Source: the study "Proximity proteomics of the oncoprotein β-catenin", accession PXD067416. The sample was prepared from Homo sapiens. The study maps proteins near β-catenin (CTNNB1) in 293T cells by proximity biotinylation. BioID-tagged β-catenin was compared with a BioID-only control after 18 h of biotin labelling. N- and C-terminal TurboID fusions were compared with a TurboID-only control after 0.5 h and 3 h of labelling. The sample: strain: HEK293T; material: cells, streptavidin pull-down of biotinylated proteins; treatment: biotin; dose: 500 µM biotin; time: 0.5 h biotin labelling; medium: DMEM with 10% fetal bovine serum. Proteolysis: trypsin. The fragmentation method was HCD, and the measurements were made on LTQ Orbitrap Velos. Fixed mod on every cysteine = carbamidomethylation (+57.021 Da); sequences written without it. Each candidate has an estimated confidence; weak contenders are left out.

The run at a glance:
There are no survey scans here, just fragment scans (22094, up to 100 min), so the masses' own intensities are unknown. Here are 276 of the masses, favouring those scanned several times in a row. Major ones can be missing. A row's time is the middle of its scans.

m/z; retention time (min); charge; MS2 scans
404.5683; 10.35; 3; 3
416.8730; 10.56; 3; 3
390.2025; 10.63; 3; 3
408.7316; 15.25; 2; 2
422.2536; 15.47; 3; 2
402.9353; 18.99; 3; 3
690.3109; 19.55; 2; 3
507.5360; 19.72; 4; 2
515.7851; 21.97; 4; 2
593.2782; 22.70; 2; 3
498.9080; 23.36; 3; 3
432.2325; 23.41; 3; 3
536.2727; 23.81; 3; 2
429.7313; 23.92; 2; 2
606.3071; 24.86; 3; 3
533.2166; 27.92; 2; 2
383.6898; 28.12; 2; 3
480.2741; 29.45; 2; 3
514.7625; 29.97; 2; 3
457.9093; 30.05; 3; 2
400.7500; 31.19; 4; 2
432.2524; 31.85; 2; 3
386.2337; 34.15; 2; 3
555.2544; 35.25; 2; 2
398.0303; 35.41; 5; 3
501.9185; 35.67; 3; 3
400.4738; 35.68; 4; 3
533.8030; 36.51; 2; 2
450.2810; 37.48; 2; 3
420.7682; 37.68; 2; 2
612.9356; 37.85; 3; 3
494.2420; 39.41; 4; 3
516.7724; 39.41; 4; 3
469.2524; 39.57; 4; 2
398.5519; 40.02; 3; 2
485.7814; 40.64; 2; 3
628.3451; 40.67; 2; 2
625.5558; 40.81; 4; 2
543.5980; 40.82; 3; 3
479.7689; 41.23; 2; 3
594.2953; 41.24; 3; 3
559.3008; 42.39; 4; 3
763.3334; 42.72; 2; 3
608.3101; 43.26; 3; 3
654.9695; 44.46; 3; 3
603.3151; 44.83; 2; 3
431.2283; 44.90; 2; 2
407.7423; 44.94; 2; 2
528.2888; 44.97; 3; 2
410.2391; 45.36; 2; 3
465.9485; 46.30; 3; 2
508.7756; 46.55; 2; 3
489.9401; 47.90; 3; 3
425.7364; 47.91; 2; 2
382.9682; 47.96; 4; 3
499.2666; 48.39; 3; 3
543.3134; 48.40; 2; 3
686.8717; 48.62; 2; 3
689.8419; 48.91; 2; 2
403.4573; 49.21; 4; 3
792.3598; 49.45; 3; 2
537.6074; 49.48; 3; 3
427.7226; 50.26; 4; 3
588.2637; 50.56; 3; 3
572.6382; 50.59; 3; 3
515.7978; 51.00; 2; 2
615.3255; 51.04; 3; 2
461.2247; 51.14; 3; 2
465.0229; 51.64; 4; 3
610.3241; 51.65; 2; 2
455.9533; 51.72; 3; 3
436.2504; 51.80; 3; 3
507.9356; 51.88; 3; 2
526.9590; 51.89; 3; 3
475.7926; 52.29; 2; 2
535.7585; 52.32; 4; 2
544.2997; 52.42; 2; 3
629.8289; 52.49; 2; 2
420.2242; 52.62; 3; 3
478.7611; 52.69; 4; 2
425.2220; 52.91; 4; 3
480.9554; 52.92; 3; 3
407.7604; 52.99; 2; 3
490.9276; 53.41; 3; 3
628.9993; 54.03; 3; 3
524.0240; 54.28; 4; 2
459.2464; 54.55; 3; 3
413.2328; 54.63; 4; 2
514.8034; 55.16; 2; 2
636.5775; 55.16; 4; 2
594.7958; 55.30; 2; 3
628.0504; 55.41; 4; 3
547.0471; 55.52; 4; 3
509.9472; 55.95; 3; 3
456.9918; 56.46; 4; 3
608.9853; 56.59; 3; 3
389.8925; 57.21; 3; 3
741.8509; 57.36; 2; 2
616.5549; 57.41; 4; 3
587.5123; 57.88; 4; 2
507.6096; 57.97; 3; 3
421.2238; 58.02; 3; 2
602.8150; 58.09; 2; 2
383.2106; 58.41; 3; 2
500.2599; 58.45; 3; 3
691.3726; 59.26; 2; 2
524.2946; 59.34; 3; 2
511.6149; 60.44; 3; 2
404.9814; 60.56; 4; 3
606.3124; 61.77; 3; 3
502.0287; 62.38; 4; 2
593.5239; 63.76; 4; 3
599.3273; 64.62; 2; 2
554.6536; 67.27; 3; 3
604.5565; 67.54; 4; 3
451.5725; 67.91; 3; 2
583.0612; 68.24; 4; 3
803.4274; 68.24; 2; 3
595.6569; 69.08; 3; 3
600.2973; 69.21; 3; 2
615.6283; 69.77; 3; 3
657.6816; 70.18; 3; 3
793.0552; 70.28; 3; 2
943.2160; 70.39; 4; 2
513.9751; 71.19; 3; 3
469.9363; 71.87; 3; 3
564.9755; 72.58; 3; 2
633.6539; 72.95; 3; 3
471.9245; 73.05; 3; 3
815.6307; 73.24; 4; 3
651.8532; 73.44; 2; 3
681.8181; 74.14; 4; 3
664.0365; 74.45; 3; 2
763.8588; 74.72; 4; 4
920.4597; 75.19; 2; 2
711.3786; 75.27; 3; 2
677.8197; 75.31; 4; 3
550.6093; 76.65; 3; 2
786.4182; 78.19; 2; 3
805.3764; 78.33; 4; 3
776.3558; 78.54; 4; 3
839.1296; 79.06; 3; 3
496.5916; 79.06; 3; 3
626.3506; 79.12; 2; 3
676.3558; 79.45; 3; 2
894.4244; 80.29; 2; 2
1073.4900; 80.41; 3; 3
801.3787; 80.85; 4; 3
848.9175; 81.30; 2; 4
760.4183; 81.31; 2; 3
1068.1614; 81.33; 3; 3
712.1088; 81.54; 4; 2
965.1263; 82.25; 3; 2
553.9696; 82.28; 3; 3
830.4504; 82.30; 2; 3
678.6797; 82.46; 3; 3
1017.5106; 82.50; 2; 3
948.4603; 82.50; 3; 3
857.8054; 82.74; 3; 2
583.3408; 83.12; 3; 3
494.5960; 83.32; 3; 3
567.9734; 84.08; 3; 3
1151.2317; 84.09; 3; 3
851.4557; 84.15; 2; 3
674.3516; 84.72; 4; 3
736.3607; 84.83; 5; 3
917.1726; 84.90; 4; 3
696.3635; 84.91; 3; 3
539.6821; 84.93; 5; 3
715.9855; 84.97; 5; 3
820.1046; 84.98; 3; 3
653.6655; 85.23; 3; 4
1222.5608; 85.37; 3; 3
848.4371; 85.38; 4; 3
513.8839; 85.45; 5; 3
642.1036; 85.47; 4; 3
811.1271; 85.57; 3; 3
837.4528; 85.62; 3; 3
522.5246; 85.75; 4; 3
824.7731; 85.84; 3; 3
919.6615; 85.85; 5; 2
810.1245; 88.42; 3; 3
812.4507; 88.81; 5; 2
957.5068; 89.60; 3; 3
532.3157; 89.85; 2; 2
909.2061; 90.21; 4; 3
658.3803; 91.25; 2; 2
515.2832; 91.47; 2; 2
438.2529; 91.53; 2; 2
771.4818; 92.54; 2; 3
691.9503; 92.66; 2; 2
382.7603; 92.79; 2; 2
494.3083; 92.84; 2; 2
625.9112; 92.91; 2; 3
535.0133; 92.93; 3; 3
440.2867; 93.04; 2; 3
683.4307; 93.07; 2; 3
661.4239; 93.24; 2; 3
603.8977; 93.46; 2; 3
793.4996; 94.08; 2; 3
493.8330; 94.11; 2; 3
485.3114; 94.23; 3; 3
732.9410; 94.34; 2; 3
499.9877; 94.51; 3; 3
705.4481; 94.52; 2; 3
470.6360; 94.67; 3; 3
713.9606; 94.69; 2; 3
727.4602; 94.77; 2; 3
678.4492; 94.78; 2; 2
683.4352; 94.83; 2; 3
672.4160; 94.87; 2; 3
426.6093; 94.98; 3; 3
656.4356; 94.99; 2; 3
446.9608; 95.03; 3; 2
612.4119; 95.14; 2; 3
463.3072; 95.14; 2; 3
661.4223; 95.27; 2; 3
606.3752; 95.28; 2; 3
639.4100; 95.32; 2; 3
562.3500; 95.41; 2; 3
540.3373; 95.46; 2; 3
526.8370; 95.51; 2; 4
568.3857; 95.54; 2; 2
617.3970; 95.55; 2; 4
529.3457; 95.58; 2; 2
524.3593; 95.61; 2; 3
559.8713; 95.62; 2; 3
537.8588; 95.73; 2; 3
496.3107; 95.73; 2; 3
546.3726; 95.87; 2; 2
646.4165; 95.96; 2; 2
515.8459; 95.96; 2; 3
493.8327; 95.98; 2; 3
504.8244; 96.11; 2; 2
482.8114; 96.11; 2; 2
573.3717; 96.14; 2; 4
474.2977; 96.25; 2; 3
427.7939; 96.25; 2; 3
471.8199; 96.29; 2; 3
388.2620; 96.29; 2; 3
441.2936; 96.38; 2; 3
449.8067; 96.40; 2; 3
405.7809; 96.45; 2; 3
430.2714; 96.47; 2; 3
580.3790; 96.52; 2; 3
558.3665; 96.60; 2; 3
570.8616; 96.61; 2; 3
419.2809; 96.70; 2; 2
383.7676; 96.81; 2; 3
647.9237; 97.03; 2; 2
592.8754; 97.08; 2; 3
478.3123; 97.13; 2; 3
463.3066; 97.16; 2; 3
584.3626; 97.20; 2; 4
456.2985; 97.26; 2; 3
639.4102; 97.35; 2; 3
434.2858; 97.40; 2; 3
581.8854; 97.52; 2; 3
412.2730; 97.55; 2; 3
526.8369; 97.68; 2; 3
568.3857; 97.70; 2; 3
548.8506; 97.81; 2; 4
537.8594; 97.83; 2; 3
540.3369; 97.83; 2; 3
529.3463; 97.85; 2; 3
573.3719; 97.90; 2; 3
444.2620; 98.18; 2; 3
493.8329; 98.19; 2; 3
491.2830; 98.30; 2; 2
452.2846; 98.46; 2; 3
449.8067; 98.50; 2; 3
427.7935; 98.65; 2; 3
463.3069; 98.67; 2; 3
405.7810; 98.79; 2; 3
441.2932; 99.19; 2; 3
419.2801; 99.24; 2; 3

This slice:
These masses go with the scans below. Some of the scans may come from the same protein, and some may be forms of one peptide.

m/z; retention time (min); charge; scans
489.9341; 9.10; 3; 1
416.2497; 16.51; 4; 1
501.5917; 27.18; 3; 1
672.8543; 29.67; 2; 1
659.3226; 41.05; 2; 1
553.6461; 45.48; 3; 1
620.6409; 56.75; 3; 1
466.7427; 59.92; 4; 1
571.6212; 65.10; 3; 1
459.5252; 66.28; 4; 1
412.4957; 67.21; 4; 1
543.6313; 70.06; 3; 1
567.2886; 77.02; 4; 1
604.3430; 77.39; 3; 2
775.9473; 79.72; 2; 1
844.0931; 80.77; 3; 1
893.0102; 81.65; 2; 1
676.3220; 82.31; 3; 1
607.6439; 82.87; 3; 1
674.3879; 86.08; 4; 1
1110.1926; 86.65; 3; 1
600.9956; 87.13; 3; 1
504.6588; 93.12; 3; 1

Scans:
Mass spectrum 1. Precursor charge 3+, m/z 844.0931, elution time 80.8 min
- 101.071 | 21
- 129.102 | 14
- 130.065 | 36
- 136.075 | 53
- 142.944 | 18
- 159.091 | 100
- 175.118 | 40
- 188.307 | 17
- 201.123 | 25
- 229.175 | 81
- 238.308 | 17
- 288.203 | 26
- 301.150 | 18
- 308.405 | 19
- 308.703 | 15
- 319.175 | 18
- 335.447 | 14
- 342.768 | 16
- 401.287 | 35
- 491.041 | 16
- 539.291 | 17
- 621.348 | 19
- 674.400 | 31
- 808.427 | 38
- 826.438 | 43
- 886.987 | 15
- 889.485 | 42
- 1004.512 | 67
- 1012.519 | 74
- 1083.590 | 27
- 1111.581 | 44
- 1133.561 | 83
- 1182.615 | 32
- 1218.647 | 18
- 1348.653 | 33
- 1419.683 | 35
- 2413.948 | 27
Peak identities: 175.118 -> y1, 288.203 -> y2, 401.287 -> y3, 674.400 -> y5, 889.485 -> y7, 1004.512 -> y8, 1133.561 -> y9, 1348.653 -> y11, 1419.683 -> y12, 539.291 -> b5, 826.438 -> b8, 1012.519 -> b9, 1111.581 -> b10, 1182.615 -> b11, 808.427 -> b8-H2O, 1083.590 -> a10, 201.123 -> int SL, 101.071 -> imm Q, 159.091 -> imm W
Proposed peptide: RPLGDSLSWVASQEDTNCILLR
ID confidence: almost certain
Close rivals: none close
Protein: Protein Mis18-alpha (MIS18A, Q9NYP9)

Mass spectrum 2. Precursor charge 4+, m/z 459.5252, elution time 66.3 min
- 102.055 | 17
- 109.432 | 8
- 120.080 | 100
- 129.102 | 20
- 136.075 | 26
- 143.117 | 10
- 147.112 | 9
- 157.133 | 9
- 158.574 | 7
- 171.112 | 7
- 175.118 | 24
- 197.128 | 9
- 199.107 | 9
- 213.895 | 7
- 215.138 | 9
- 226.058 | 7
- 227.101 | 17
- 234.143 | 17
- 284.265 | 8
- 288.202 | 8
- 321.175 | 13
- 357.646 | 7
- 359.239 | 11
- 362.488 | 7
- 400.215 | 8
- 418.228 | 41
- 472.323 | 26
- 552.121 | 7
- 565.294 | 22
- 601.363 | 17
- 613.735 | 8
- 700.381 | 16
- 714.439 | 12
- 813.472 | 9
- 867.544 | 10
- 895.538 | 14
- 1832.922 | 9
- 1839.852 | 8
Peak identities: 175.118 -> y1, 288.202 -> y2, 359.239 -> y3, 472.323 -> y4, 601.363 -> y5, 714.439 -> y6, 895.538 -> b10, 867.544 -> a10, 102.055 -> imm E
Proposed peptide: KRALIAGGGAPEIELALR
ID confidence: highly likely
Close rivals: none close
Protein: T-complex protein 1 subunit delta (CCT4, P50991)
Likely also present: KLLEDTLFPSSK, 3+, precursor 459.93. Ions: 147.112 -> y1, 234.143 -> y2, 321.175 -> y3, 418.228 -> y4, 565.294 -> y5, 700.381 -> b6, 813.472 -> b7

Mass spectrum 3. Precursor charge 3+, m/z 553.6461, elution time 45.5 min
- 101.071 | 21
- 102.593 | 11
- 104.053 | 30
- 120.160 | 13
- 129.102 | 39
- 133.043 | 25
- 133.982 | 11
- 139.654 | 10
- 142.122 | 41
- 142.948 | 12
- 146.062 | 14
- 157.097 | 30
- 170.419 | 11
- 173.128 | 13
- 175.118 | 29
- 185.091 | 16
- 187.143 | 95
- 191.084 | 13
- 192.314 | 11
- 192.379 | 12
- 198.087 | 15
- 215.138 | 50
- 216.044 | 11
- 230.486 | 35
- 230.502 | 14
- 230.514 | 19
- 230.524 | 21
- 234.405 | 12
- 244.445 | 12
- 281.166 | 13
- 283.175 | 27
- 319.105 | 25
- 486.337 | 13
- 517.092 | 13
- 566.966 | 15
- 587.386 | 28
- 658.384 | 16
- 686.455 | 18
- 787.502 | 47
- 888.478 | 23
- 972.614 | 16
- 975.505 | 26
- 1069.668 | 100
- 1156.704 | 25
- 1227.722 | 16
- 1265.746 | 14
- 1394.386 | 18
Peak identities: 175.118 -> y1, 486.337 -> y4, 587.386 -> y5, 686.455 -> y6, 787.502 -> y7, 972.614 -> y9, 1069.668 -> y10, 1156.704 -> y11, 215.138 -> b2, 187.143 -> a2, 283.175 -> int PGK, 319.105 -> int TGC, 133.043 -> imm C(cam)
Proposed peptide: ITGCASPGKTVTIVVR
ID confidence: almost certain
Close rivals: none close
Protein: T-complex protein 1 subunit delta (CCT4, P50991)

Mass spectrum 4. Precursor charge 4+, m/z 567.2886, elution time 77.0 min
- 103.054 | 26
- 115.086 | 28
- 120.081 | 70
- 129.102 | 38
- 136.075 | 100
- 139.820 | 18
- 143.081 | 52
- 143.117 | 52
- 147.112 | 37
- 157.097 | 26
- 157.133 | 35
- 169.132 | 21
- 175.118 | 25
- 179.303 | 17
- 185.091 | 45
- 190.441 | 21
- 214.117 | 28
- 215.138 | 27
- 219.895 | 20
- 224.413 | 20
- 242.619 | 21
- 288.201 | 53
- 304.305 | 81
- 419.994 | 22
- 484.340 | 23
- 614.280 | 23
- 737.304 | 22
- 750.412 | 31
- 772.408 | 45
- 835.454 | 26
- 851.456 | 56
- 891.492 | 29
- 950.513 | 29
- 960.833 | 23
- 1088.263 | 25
Peak identities: no ion series assigned
Proposed peptide: no reliable match

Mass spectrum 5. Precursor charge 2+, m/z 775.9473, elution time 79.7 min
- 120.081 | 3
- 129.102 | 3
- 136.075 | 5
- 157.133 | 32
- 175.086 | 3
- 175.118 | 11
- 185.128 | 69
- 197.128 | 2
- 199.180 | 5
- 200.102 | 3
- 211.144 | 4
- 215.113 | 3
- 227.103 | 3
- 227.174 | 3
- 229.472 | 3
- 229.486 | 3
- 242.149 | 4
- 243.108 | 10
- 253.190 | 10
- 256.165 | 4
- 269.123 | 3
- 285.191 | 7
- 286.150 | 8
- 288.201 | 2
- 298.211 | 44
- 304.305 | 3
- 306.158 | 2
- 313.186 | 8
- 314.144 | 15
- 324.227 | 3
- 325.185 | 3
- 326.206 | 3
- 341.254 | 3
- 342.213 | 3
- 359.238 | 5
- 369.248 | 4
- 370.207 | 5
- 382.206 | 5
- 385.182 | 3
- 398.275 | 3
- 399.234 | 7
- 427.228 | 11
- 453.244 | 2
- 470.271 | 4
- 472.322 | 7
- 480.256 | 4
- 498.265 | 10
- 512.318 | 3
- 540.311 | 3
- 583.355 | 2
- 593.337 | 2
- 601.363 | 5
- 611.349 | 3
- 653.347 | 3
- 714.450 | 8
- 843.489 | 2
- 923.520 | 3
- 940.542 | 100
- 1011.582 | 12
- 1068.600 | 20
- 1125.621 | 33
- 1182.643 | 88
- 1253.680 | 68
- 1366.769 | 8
Relative to scan 2, the neutral mass is about 284.19 Da lighter. The peaks in common include that scan's y1, y2, y3, y4, y5 and y6. Shifted by that mass: that scan's b10 to 611.349 (b8 here).
Peak identities: 175.118 -> y1, 288.201 -> y2, 359.238 -> y3, 472.322 -> y4, 601.363 -> y5, 714.450 -> y6, 843.489 -> y7, 940.542 -> y8, 1011.582 -> y9, 1068.600 -> y10, 1125.621 -> y11, 1182.643 -> y12, 1253.680 -> y13, 1366.769 -> y14, 185.128 -> b2, 298.211 -> b3, 369.248 -> b4, 540.311 -> b7, 611.349 -> b8, 342.213 -> y3-NH3, 583.355 -> y5-H2O, 923.520 -> y8-NH3, 593.337 -> b8-H2O, 157.133 -> a2, 341.254 -> a4, 512.318 -> a7, 199.180 -> int LI-CO, 227.103 -> int PE, 227.174 -> int LI, 242.149 -> int IAG, 243.108 -> int AGGG, 653.347 -> int PEIELA
Proposed peptide: ALIAGGGAPEIELALR
ID confidence: almost certain
Close rivals: none close
Protein: T-complex protein 1 subunit delta (CCT4, P50991)

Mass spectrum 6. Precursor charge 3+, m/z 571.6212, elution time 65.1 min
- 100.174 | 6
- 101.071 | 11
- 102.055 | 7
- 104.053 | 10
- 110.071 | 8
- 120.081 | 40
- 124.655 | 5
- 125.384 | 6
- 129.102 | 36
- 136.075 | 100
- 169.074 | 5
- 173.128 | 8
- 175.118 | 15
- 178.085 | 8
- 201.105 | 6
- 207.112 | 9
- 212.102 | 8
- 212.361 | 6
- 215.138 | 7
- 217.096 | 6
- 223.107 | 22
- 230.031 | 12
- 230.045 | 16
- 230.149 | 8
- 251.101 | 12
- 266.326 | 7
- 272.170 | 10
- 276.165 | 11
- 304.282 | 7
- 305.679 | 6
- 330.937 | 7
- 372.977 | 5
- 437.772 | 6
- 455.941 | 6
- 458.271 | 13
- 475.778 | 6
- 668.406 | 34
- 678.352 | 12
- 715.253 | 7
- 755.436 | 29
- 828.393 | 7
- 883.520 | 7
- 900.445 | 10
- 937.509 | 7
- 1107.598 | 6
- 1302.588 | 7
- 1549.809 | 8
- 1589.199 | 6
Peak identities: 175.118 -> y1, 272.170 -> y2, 458.271 -> y4, 668.406 -> y6, 755.436 -> y7, 251.101 -> b2, 223.107 -> a2, 230.149 -> int TK, 102.055 -> imm E, 120.081 -> imm F, 136.075 -> imm Y
Proposed peptide: YSFSEDTKSPLSVPR
ID confidence: almost certain
Close rivals: none close
Protein: Sorbin and SH3 domain-containing protein 1 (SORBS1, Q9BX66)

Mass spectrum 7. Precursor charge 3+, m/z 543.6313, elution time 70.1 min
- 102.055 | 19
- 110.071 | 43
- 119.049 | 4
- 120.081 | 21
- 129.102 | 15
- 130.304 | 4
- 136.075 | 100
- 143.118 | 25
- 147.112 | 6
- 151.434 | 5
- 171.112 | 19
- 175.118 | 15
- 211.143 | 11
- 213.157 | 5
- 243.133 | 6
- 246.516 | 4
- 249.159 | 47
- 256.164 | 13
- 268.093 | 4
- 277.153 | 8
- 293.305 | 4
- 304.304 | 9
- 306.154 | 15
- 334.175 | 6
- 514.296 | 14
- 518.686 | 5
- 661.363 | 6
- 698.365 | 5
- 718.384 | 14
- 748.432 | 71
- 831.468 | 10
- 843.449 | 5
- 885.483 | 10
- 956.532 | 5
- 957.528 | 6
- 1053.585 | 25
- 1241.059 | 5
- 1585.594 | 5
Peak identities: 175.118 -> y1, 748.432 -> y6, 885.483 -> y7, 956.532 -> y8, 1053.585 -> y9, 277.153 -> b2, 334.175 -> b3, 249.159 -> a2, 143.118 -> int GL-CO, 171.112 -> int GL, 211.143 -> int PL, 243.133 -> int LE, 306.154 -> int PAH, 102.055 -> imm E, 110.071 -> imm H, 136.075 -> imm Y, 957.528 -> y8 iso1
Proposed peptide: LYGLEPAHPLLYSR
ID confidence: almost certain
Close rivals: none close
Protein: Probable fibrosin-1 (FBRS, Q9HAH7)
Likely also present: VGVIGFPNVGK, 2+, precursor 543.82. Ions: 147.112 -> y1, 256.164 -> b3, 514.296 -> y5, 661.363 -> y6, 718.384 -> y7, 831.468 -> y8

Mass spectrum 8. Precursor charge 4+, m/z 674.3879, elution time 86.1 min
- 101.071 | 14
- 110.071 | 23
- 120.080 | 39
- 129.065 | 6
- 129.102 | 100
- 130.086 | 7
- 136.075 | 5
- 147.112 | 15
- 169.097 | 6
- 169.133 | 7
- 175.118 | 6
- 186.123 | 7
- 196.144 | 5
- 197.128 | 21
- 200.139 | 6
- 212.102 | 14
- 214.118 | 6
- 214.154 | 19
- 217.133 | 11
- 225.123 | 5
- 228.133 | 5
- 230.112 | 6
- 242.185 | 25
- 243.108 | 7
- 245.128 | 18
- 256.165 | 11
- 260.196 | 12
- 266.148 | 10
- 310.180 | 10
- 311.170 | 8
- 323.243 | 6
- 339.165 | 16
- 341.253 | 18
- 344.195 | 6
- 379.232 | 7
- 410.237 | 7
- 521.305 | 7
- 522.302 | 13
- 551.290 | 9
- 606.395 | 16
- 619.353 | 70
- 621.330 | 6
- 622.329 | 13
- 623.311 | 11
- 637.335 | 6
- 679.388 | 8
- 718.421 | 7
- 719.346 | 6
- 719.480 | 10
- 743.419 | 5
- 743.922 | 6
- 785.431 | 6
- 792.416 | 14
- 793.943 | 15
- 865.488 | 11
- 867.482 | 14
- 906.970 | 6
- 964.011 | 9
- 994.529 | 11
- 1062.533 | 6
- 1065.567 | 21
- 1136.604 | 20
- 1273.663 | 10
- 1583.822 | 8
Peak identities: 147.112 -> y1, 260.196 -> y2, 679.388 -> y12 2+, 743.419 -> y13 2+, 793.943 -> y14 2+, 867.482 -> y15 2+, 785.431 -> y21 3+, 242.185 -> b2, 341.253 -> b3, 606.395 -> b6, 719.480 -> b7, 129.102 -> y1-H2O, 130.086 -> y1-NH3, 521.305 -> y9-NH3 2+, 323.243 -> b3-H2O, 266.148 -> int PPA, 379.232 -> int PPAI, 621.330 -> int PPAINQ, 101.071 -> imm Q, 120.080 -> imm F, 743.922 -> y13 2+ iso1
Proposed peptide: LKVPPAINQFTQALDRQTATQLLK
ID confidence: highly likely
Close rivals: none close
Protein: Large ribosomal subunit protein eL8 (RPL7A, P62424)

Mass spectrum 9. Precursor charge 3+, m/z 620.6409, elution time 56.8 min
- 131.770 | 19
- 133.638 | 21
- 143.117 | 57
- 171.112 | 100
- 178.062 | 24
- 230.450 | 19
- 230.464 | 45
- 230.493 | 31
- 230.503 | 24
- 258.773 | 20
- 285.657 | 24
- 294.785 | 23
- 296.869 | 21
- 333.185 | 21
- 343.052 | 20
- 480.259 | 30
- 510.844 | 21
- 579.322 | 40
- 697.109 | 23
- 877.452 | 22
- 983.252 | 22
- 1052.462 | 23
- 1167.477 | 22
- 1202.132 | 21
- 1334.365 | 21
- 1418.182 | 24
Peak identities: 333.185 -> y3, 480.259 -> y4, 579.322 -> y5, 1052.462 -> y9, 1167.477 -> y10, 171.112 -> b2, 143.117 -> a2
Proposed peptide: AVTPPVKDDNEDVFSAR
ID confidence: highly likely
Close rivals: none close
Protein: Centrosome-associated protein 350 (CEP350, Q5VT06)

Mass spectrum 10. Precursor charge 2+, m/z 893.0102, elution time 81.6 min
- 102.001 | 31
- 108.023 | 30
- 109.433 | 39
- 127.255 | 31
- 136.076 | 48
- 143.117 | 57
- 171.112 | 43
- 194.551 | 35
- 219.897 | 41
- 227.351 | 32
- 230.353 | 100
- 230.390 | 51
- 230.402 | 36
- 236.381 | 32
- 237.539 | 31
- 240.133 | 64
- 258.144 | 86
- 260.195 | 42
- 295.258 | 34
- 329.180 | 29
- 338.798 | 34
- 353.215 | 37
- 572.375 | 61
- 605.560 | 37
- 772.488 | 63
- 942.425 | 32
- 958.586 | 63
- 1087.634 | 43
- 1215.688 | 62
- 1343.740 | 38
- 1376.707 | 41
Peak identities: 260.195 -> y2, 572.375 -> y5, 772.488 -> y7, 958.586 -> y9, 1087.634 -> y10, 1215.688 -> y11, 1343.740 -> y12, 171.112 -> b2, 258.144 -> b3, 240.133 -> b3-H2O, 353.215 -> b4-H2O, 143.117 -> a2
Proposed peptide: GISLAQQESVSLAQIIK
ID confidence: almost certain
Close rivals: none close
Protein: Centrosome-associated protein 350 (CEP350, Q5VT06)

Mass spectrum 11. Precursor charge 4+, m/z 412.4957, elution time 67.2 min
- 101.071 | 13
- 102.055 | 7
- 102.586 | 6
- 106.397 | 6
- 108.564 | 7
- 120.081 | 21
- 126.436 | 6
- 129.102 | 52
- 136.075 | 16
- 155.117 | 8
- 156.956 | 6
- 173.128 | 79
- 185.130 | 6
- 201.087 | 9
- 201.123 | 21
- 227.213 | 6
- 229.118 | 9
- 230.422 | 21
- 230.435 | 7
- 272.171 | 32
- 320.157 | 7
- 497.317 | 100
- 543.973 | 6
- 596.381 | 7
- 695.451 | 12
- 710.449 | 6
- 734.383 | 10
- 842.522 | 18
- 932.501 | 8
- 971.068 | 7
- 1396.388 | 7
Peak identities: 272.171 -> y2, 497.317 -> y4, 596.381 -> y5, 695.451 -> y6, 842.522 -> y7, 201.123 -> b2, 173.128 -> a2, 185.130 -> int AL, 201.087 -> int EA, 229.118 -> int VE, 102.055 -> imm E, 120.081 -> imm F, 136.075 -> imm Y
Proposed peptide: TVEALYKFVVPKPR
ID confidence: highly likely
Close rivals: none close
Protein: Solute carrier family 25 member 3 (SLC25A3, Q00325)

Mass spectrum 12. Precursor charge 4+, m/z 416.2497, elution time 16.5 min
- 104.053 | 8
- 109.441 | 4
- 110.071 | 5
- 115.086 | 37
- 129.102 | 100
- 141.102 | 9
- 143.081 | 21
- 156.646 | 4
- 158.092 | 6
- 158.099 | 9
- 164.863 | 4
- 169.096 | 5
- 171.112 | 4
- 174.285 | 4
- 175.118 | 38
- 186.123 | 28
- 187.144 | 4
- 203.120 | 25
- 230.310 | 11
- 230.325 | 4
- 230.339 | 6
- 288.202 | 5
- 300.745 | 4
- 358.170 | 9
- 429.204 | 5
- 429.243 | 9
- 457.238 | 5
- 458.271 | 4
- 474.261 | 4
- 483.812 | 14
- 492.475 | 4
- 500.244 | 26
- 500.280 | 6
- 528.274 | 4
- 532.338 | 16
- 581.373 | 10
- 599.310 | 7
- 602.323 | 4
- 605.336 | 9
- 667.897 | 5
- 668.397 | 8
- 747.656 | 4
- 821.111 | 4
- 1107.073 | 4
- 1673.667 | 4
Peak identities: 175.118 -> y1, 288.202 -> y2, 581.373 -> y5, 483.812 -> y8 2+, 532.338 -> y9 2+, 667.897 -> y12 2+, 143.081 -> b2, 500.244 -> b6, 599.310 -> b7, 158.092 -> y1-NH3, 115.086 -> a2, 358.170 -> int GKGD, 668.397 -> y12 2+ iso1
Proposed peptide: AAGKGDVPTKRPPVLR
ID confidence: almost certain
Close rivals: none close
Protein: Large ribosomal subunit protein eL8 (RPL7A, P62424)

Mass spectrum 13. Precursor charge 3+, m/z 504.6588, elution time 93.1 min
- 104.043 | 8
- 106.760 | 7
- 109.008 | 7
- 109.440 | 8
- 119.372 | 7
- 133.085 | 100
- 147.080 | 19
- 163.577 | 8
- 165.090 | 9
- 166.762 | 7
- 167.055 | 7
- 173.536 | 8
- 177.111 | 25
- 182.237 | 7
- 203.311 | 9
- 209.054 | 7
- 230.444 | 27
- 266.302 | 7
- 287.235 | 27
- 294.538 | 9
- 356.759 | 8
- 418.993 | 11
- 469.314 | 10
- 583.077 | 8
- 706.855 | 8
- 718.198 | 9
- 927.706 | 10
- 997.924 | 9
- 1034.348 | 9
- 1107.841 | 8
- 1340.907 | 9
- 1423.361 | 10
Peak identities: no ion series assigned
Proposed peptide: unidentified

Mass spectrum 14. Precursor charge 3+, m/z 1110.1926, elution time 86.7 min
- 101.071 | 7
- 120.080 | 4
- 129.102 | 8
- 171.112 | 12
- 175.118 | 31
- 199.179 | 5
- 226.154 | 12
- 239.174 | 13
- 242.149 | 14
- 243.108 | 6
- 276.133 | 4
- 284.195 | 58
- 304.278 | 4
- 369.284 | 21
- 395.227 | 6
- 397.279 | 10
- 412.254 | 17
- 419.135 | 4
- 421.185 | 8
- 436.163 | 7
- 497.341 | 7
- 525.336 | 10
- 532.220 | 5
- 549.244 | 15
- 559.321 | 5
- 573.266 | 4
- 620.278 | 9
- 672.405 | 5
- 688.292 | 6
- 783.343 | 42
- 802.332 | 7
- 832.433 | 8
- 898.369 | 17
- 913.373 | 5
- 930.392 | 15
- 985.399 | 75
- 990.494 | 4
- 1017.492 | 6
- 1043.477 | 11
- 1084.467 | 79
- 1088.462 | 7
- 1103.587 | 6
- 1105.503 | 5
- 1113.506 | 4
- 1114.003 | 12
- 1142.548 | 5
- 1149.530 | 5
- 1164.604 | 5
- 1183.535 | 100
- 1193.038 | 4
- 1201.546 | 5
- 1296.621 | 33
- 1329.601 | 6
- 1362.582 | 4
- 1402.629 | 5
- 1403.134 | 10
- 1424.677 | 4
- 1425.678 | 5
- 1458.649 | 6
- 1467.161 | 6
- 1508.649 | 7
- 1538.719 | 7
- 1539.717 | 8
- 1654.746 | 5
Peak identities: 175.118 -> y1, 421.185 -> y3, 549.244 -> y4, 620.278 -> y5, 783.343 -> y6, 898.369 -> y7, 985.399 -> y8, 1084.467 -> y9, 1183.535 -> y10, 1296.621 -> y11, 1424.677 -> y12, 1538.719 -> y13, 1113.506 -> y19 2+, 1402.629 -> y24 2+, 171.112 -> b2, 284.195 -> b3, 397.279 -> b4, 525.336 -> b5, 672.405 -> b6, 832.433 -> b7, 1103.587 -> b10, 532.220 -> y4-NH3, 369.284 -> a4, 497.341 -> a5, 226.154 -> int PK, 242.149 -> int IQ, 243.108 -> int NQ, 276.133 -> int QF, 412.254 -> int GLIQ, 436.163 -> int QFC, 573.266 -> int PKTDM, 688.292 -> int PKTDMD, 101.071 -> imm Q, 120.080 -> imm F, 1403.134 -> y24 2+ iso1, 1425.678 -> y12 iso1, 1539.717 -> y13 iso1
Proposed peptide: IGLIQFCLSAPKTDMDNQIVVSDYAQMDR
ID confidence: highly likely
Close rivals: none close
Protein: T-complex protein 1 subunit delta (CCT4, P50991)

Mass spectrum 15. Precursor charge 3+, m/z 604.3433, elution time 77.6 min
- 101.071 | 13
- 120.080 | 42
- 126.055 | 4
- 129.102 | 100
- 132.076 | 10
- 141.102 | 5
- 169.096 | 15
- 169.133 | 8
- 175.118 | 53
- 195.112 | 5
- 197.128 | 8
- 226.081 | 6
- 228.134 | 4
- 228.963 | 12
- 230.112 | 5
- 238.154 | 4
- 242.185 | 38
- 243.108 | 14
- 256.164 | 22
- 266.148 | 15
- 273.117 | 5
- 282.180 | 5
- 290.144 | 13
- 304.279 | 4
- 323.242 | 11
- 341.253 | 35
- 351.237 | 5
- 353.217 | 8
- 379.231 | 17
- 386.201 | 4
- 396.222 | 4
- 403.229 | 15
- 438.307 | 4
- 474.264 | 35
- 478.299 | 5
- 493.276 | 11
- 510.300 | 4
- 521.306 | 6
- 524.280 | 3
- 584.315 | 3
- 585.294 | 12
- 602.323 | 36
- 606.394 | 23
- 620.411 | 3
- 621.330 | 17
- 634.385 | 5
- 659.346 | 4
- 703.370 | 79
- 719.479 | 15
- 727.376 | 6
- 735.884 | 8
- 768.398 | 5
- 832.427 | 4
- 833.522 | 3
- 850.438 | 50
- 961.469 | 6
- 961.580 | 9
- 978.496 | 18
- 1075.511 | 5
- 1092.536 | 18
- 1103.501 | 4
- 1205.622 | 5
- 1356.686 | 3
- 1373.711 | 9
Compared with scan 8, this peptide measures about 883.51 Da lighter. The peaks in common include scan 8's b2, b3, b6 and b7.
Peak identities: 175.118 -> y1, 290.144 -> y2, 403.229 -> y3, 474.264 -> y4, 602.323 -> y5, 703.370 -> y6, 850.438 -> y7, 978.496 -> y8, 1092.536 -> y9, 1205.622 -> y10, 1373.711 -> y12, 735.884 -> y13 2+, 242.185 -> b2, 341.253 -> b3, 438.307 -> b4, 606.394 -> b6, 719.479 -> b7, 833.522 -> b8, 961.580 -> b9, 273.117 -> y2-NH3, 386.201 -> y3-NH3, 584.315 -> y5-H2O, 585.294 -> y5-NH3, 832.427 -> y7-H2O, 961.469 -> y8-NH3, 1075.511 -> y9-NH3, 1356.686 -> y12-NH3, 727.376 -> y13-NH3 2+, 323.242 -> b3-H2O, 351.237 -> b7-H2O 2+, 141.102 -> int PA-CO, 169.096 -> int PA, 169.133 -> int VP-CO, 195.112 -> int PP, 197.128 -> int VP, 228.134 -> int IN, 230.112 -> int TQ, 243.108 -> int NQ, 266.148 -> int PPA, 282.180 -> int PAI, 379.231 -> int PPAI, 396.222 -> int PAIN, 493.276 -> int PPAIN, 524.280 -> int PAINQ, 621.330 -> int PPAINQ, 101.071 -> imm Q, 120.080 -> imm F
Proposed peptide: LKVPPAINQFTQALDR
ID confidence: almost certain
Close rivals: none close
Protein: Large ribosomal subunit protein eL8 (RPL7A, P62424)

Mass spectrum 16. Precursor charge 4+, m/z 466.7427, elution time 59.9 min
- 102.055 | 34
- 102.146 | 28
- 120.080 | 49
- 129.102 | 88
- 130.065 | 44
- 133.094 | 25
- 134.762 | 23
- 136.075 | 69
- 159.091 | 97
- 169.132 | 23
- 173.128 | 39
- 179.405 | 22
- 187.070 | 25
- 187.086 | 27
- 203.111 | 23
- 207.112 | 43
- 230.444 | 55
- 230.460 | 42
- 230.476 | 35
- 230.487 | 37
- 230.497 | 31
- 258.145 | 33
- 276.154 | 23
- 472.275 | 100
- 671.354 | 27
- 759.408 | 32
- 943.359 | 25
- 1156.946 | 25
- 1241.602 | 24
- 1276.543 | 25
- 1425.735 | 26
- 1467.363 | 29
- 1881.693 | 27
Peak identities: 276.154 -> y2, 472.275 -> y4, 129.102 -> b2 2+, 258.145 -> y2-H2O, 102.055 -> imm E, 136.075 -> imm Y, 159.091 -> imm W
Proposed peptide: KKEADSVYGEWVPVEK
ID confidence: about even
Close rivals: none close
Protein: Protein SON (SON, P18583), if the peptide is right

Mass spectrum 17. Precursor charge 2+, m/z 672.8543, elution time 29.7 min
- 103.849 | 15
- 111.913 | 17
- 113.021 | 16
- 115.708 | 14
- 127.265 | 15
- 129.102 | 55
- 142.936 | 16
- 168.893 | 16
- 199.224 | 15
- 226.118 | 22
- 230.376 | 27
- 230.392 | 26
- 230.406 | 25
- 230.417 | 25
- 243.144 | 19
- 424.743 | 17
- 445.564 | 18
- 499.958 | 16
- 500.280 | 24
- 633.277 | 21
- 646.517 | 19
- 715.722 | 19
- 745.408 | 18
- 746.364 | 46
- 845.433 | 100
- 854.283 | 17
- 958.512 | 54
Peak identities: 633.277 -> y5, 746.364 -> y6, 845.433 -> y7, 958.512 -> y8, 500.280 -> b5
Proposed peptide: GSNKLVIEEAER
ID confidence: highly likely
Close rivals: none close
Protein: T-complex protein 1 subunit delta (CCT4, P50991)

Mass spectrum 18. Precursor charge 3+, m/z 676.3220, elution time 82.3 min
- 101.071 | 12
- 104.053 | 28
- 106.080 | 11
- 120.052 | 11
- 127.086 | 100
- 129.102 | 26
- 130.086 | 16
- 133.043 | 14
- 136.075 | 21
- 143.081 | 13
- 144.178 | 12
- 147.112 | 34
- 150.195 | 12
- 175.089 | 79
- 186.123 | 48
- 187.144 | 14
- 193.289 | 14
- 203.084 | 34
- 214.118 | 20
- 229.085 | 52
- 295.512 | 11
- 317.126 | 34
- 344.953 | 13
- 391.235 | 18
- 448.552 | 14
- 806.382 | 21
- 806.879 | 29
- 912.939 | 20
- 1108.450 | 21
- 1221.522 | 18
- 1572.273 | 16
Peak identities: 147.112 -> y1, 391.235 -> y3, 806.382 -> y13 2+, 912.939 -> y15 2+, 203.084 -> b2, 317.126 -> b3, 129.102 -> y1-H2O, 130.086 -> y1-NH3, 175.089 -> a2, 104.053 -> imm M, 136.075 -> imm Y, 806.879 -> y13 2+ iso1
Proposed peptide: AMNVLTEAEERYNDLMK
ID confidence: highly likely
Close rivals: none close
Protein: Structural maintenance of chromosomes protein 2 (SMC2, O95347)

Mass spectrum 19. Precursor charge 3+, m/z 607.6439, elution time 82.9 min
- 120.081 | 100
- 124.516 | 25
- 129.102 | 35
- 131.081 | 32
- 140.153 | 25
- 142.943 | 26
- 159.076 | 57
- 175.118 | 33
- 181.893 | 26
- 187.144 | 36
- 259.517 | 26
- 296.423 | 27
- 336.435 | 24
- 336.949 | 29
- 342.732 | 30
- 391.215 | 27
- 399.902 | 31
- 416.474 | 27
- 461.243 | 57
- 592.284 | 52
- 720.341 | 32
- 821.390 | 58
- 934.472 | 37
Peak identities: 175.118 -> y1, 461.243 -> y4, 592.284 -> y5, 720.341 -> y6, 821.390 -> y7, 934.472 -> y8, 159.076 -> b2, 131.081 -> a2
Proposed peptide: SAAEAVATSVLTQMASQR
ID confidence: highly likely
Close rivals: none close
Protein: Cyclic AMP-dependent transcription factor ATF-7 (ATF7, P17544)

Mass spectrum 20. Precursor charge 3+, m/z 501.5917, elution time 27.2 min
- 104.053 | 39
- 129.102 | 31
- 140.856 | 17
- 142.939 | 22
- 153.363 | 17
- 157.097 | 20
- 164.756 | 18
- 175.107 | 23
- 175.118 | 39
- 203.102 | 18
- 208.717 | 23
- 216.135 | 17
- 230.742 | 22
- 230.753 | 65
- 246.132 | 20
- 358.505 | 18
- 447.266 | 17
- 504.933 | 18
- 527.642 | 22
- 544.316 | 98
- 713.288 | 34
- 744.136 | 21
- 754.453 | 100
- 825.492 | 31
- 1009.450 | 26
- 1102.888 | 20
Peak identities: 175.118 -> y1, 447.266 -> y4, 544.316 -> y5, 754.453 -> y7, 825.492 -> y8, 203.102 -> b2, 175.107 -> a2, 216.135 -> int SK, 104.053 -> imm M
Proposed peptide: TTTENMAPIPGSKR
ID confidence: highly likely
Close rivals: none close
Protein: Centrosome-associated protein 350 (CEP350, Q5VT06)

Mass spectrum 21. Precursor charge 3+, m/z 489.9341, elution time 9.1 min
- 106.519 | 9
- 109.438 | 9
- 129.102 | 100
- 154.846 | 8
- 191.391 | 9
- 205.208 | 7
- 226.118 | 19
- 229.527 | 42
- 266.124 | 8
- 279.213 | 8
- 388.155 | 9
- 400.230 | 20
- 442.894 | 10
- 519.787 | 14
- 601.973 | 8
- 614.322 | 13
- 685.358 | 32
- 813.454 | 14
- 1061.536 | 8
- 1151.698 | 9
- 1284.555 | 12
Peak identities: 400.230 -> y3, 614.322 -> y5, 685.358 -> y6, 813.454 -> y7, 519.787 -> y9 2+
Proposed peptide: VKSDPQKAVDQPR
ID confidence: highly likely
Close rivals: none close
Protein: Methyl-CpG-binding domain protein 3 (MBD3, O95983)

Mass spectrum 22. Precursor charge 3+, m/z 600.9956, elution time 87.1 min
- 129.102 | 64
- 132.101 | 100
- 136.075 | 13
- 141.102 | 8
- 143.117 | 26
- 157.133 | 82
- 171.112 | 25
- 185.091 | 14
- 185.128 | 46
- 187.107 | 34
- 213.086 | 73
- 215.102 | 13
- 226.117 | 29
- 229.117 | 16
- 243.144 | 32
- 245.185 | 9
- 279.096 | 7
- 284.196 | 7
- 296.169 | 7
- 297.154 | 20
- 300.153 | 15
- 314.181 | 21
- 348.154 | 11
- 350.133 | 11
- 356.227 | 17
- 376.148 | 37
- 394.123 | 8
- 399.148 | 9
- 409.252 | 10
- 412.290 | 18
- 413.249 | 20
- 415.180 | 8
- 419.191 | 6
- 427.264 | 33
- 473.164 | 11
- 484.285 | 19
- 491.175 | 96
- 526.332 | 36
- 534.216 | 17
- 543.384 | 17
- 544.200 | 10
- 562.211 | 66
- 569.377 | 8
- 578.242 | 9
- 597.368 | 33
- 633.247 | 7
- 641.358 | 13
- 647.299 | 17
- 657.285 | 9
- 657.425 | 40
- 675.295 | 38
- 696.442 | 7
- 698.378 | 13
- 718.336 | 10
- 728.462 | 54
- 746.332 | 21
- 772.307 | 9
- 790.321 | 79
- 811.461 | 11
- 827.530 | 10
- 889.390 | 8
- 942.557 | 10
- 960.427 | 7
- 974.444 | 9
Peak identities: 132.101 -> y1, 245.185 -> y2, 543.384 -> y5, 657.425 -> y6, 728.462 -> y7, 827.530 -> y8, 942.557 -> y9, 185.128 -> b2, 675.295 -> b6, 746.332 -> b7, 974.444 -> b9, 284.196 -> y3-H2O, 657.285 -> b6-H2O, 157.133 -> a2, 647.299 -> a6, 718.336 -> a7, 300.153 -> int DAL, 314.181 -> int ANK, 350.133 -> int YDA, 356.227 -> int NKI, 376.148 -> int PDY, 394.123 -> int DYD, 412.290 -> int KIGI, 413.249 -> int VANK, 415.180 -> int DALD, 427.264 -> int ANKI, 491.175 -> int PDYD, 562.211 -> int PDYDA, 136.075 -> imm Y
Proposed peptide: LAPDYDALDVANKIGII
ID confidence: almost certain
Close rivals: none close
Protein: Large ribosomal subunit protein uL23 (RPL23A, P62750)

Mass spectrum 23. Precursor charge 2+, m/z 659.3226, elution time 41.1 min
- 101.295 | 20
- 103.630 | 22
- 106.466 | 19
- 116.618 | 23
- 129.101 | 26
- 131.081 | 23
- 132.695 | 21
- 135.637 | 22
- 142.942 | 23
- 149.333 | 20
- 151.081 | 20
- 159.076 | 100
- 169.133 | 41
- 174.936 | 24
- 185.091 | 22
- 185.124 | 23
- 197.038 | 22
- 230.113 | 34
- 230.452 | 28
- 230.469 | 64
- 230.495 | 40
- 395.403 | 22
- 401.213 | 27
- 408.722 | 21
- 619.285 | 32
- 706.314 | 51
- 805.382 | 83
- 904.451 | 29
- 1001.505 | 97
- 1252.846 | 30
Peak identities: 401.213 -> y3, 619.285 -> y5, 706.314 -> y6, 805.382 -> y7, 904.451 -> y8, 1001.505 -> y9, 159.076 -> b2, 230.113 -> b3, 131.081 -> a2, 185.091 -> int SP
Proposed peptide: SAASPVVSSMPER
ID confidence: almost certain
Close rivals: none close
Protein: Protein SON (SON, P18583)

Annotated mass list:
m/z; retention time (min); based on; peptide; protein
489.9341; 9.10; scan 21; VKSDPQKAVDQPR; MBD3
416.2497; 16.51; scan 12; AAGKGDVPTKRPPVLR; RPL7A
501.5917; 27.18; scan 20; TTTENMAPIPGSKR; CEP350
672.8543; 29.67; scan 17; GSNKLVIEEAER; CCT4
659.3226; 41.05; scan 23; SAASPVVSSMPER; SON
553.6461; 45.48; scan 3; ITGCASPGKTVTIVVR; CCT4
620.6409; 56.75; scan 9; AVTPPVKDDNEDVFSAR; CEP350
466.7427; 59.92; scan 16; KKEADSVYGEWVPVEK (uncertain); SON, if the peptide is right
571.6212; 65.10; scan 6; YSFSEDTKSPLSVPR; SORBS1
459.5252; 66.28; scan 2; KRALIAGGGAPEIELALR; CCT4
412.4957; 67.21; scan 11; TVEALYKFVVPKPR; SLC25A3
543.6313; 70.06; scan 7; LYGLEPAHPLLYSR; FBRS
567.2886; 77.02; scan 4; not assigned; -
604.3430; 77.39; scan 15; LKVPPAINQFTQALDR; RPL7A
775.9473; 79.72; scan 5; ALIAGGGAPEIELALR; CCT4
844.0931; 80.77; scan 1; RPLGDSLSWVASQEDTNCILLR; MIS18A
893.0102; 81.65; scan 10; GISLAQQESVSLAQIIK; CEP350
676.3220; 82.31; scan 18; AMNVLTEAEERYNDLMK; SMC2
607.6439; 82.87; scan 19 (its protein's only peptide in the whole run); SAAEAVATSVLTQMASQR; ATF7 (rests on one peptide)
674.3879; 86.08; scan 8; LKVPPAINQFTQALDRQTATQLLK; RPL7A
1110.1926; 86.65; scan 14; IGLIQFCLSAPKTDMDNQIVVSDYAQMDR; CCT4
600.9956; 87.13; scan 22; LAPDYDALDVANKIGII; RPL23A
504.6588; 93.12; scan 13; not assigned; -

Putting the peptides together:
- Scans 2, 3, 5, 14 and 17: 5 peptides of T-complex protein 1 subunit delta (CCT4, P50991). These scans cover residues 246-274, 376-403 and 418-435 of its 539 residues.
- Scans 8, 12 and 15: 3 peptides of Large ribosomal subunit protein eL8 (RPL7A, P62424). These scans cover residues 74-97 and 122-137 of its 266 residues.
- Scans 9, 10 and 20: 3 peptides of Centrosome-associated protein 350 (CEP350, Q5VT06). These scans cover residues 876-892, 1306-1319 and 1354-1370 of its 3117 residues.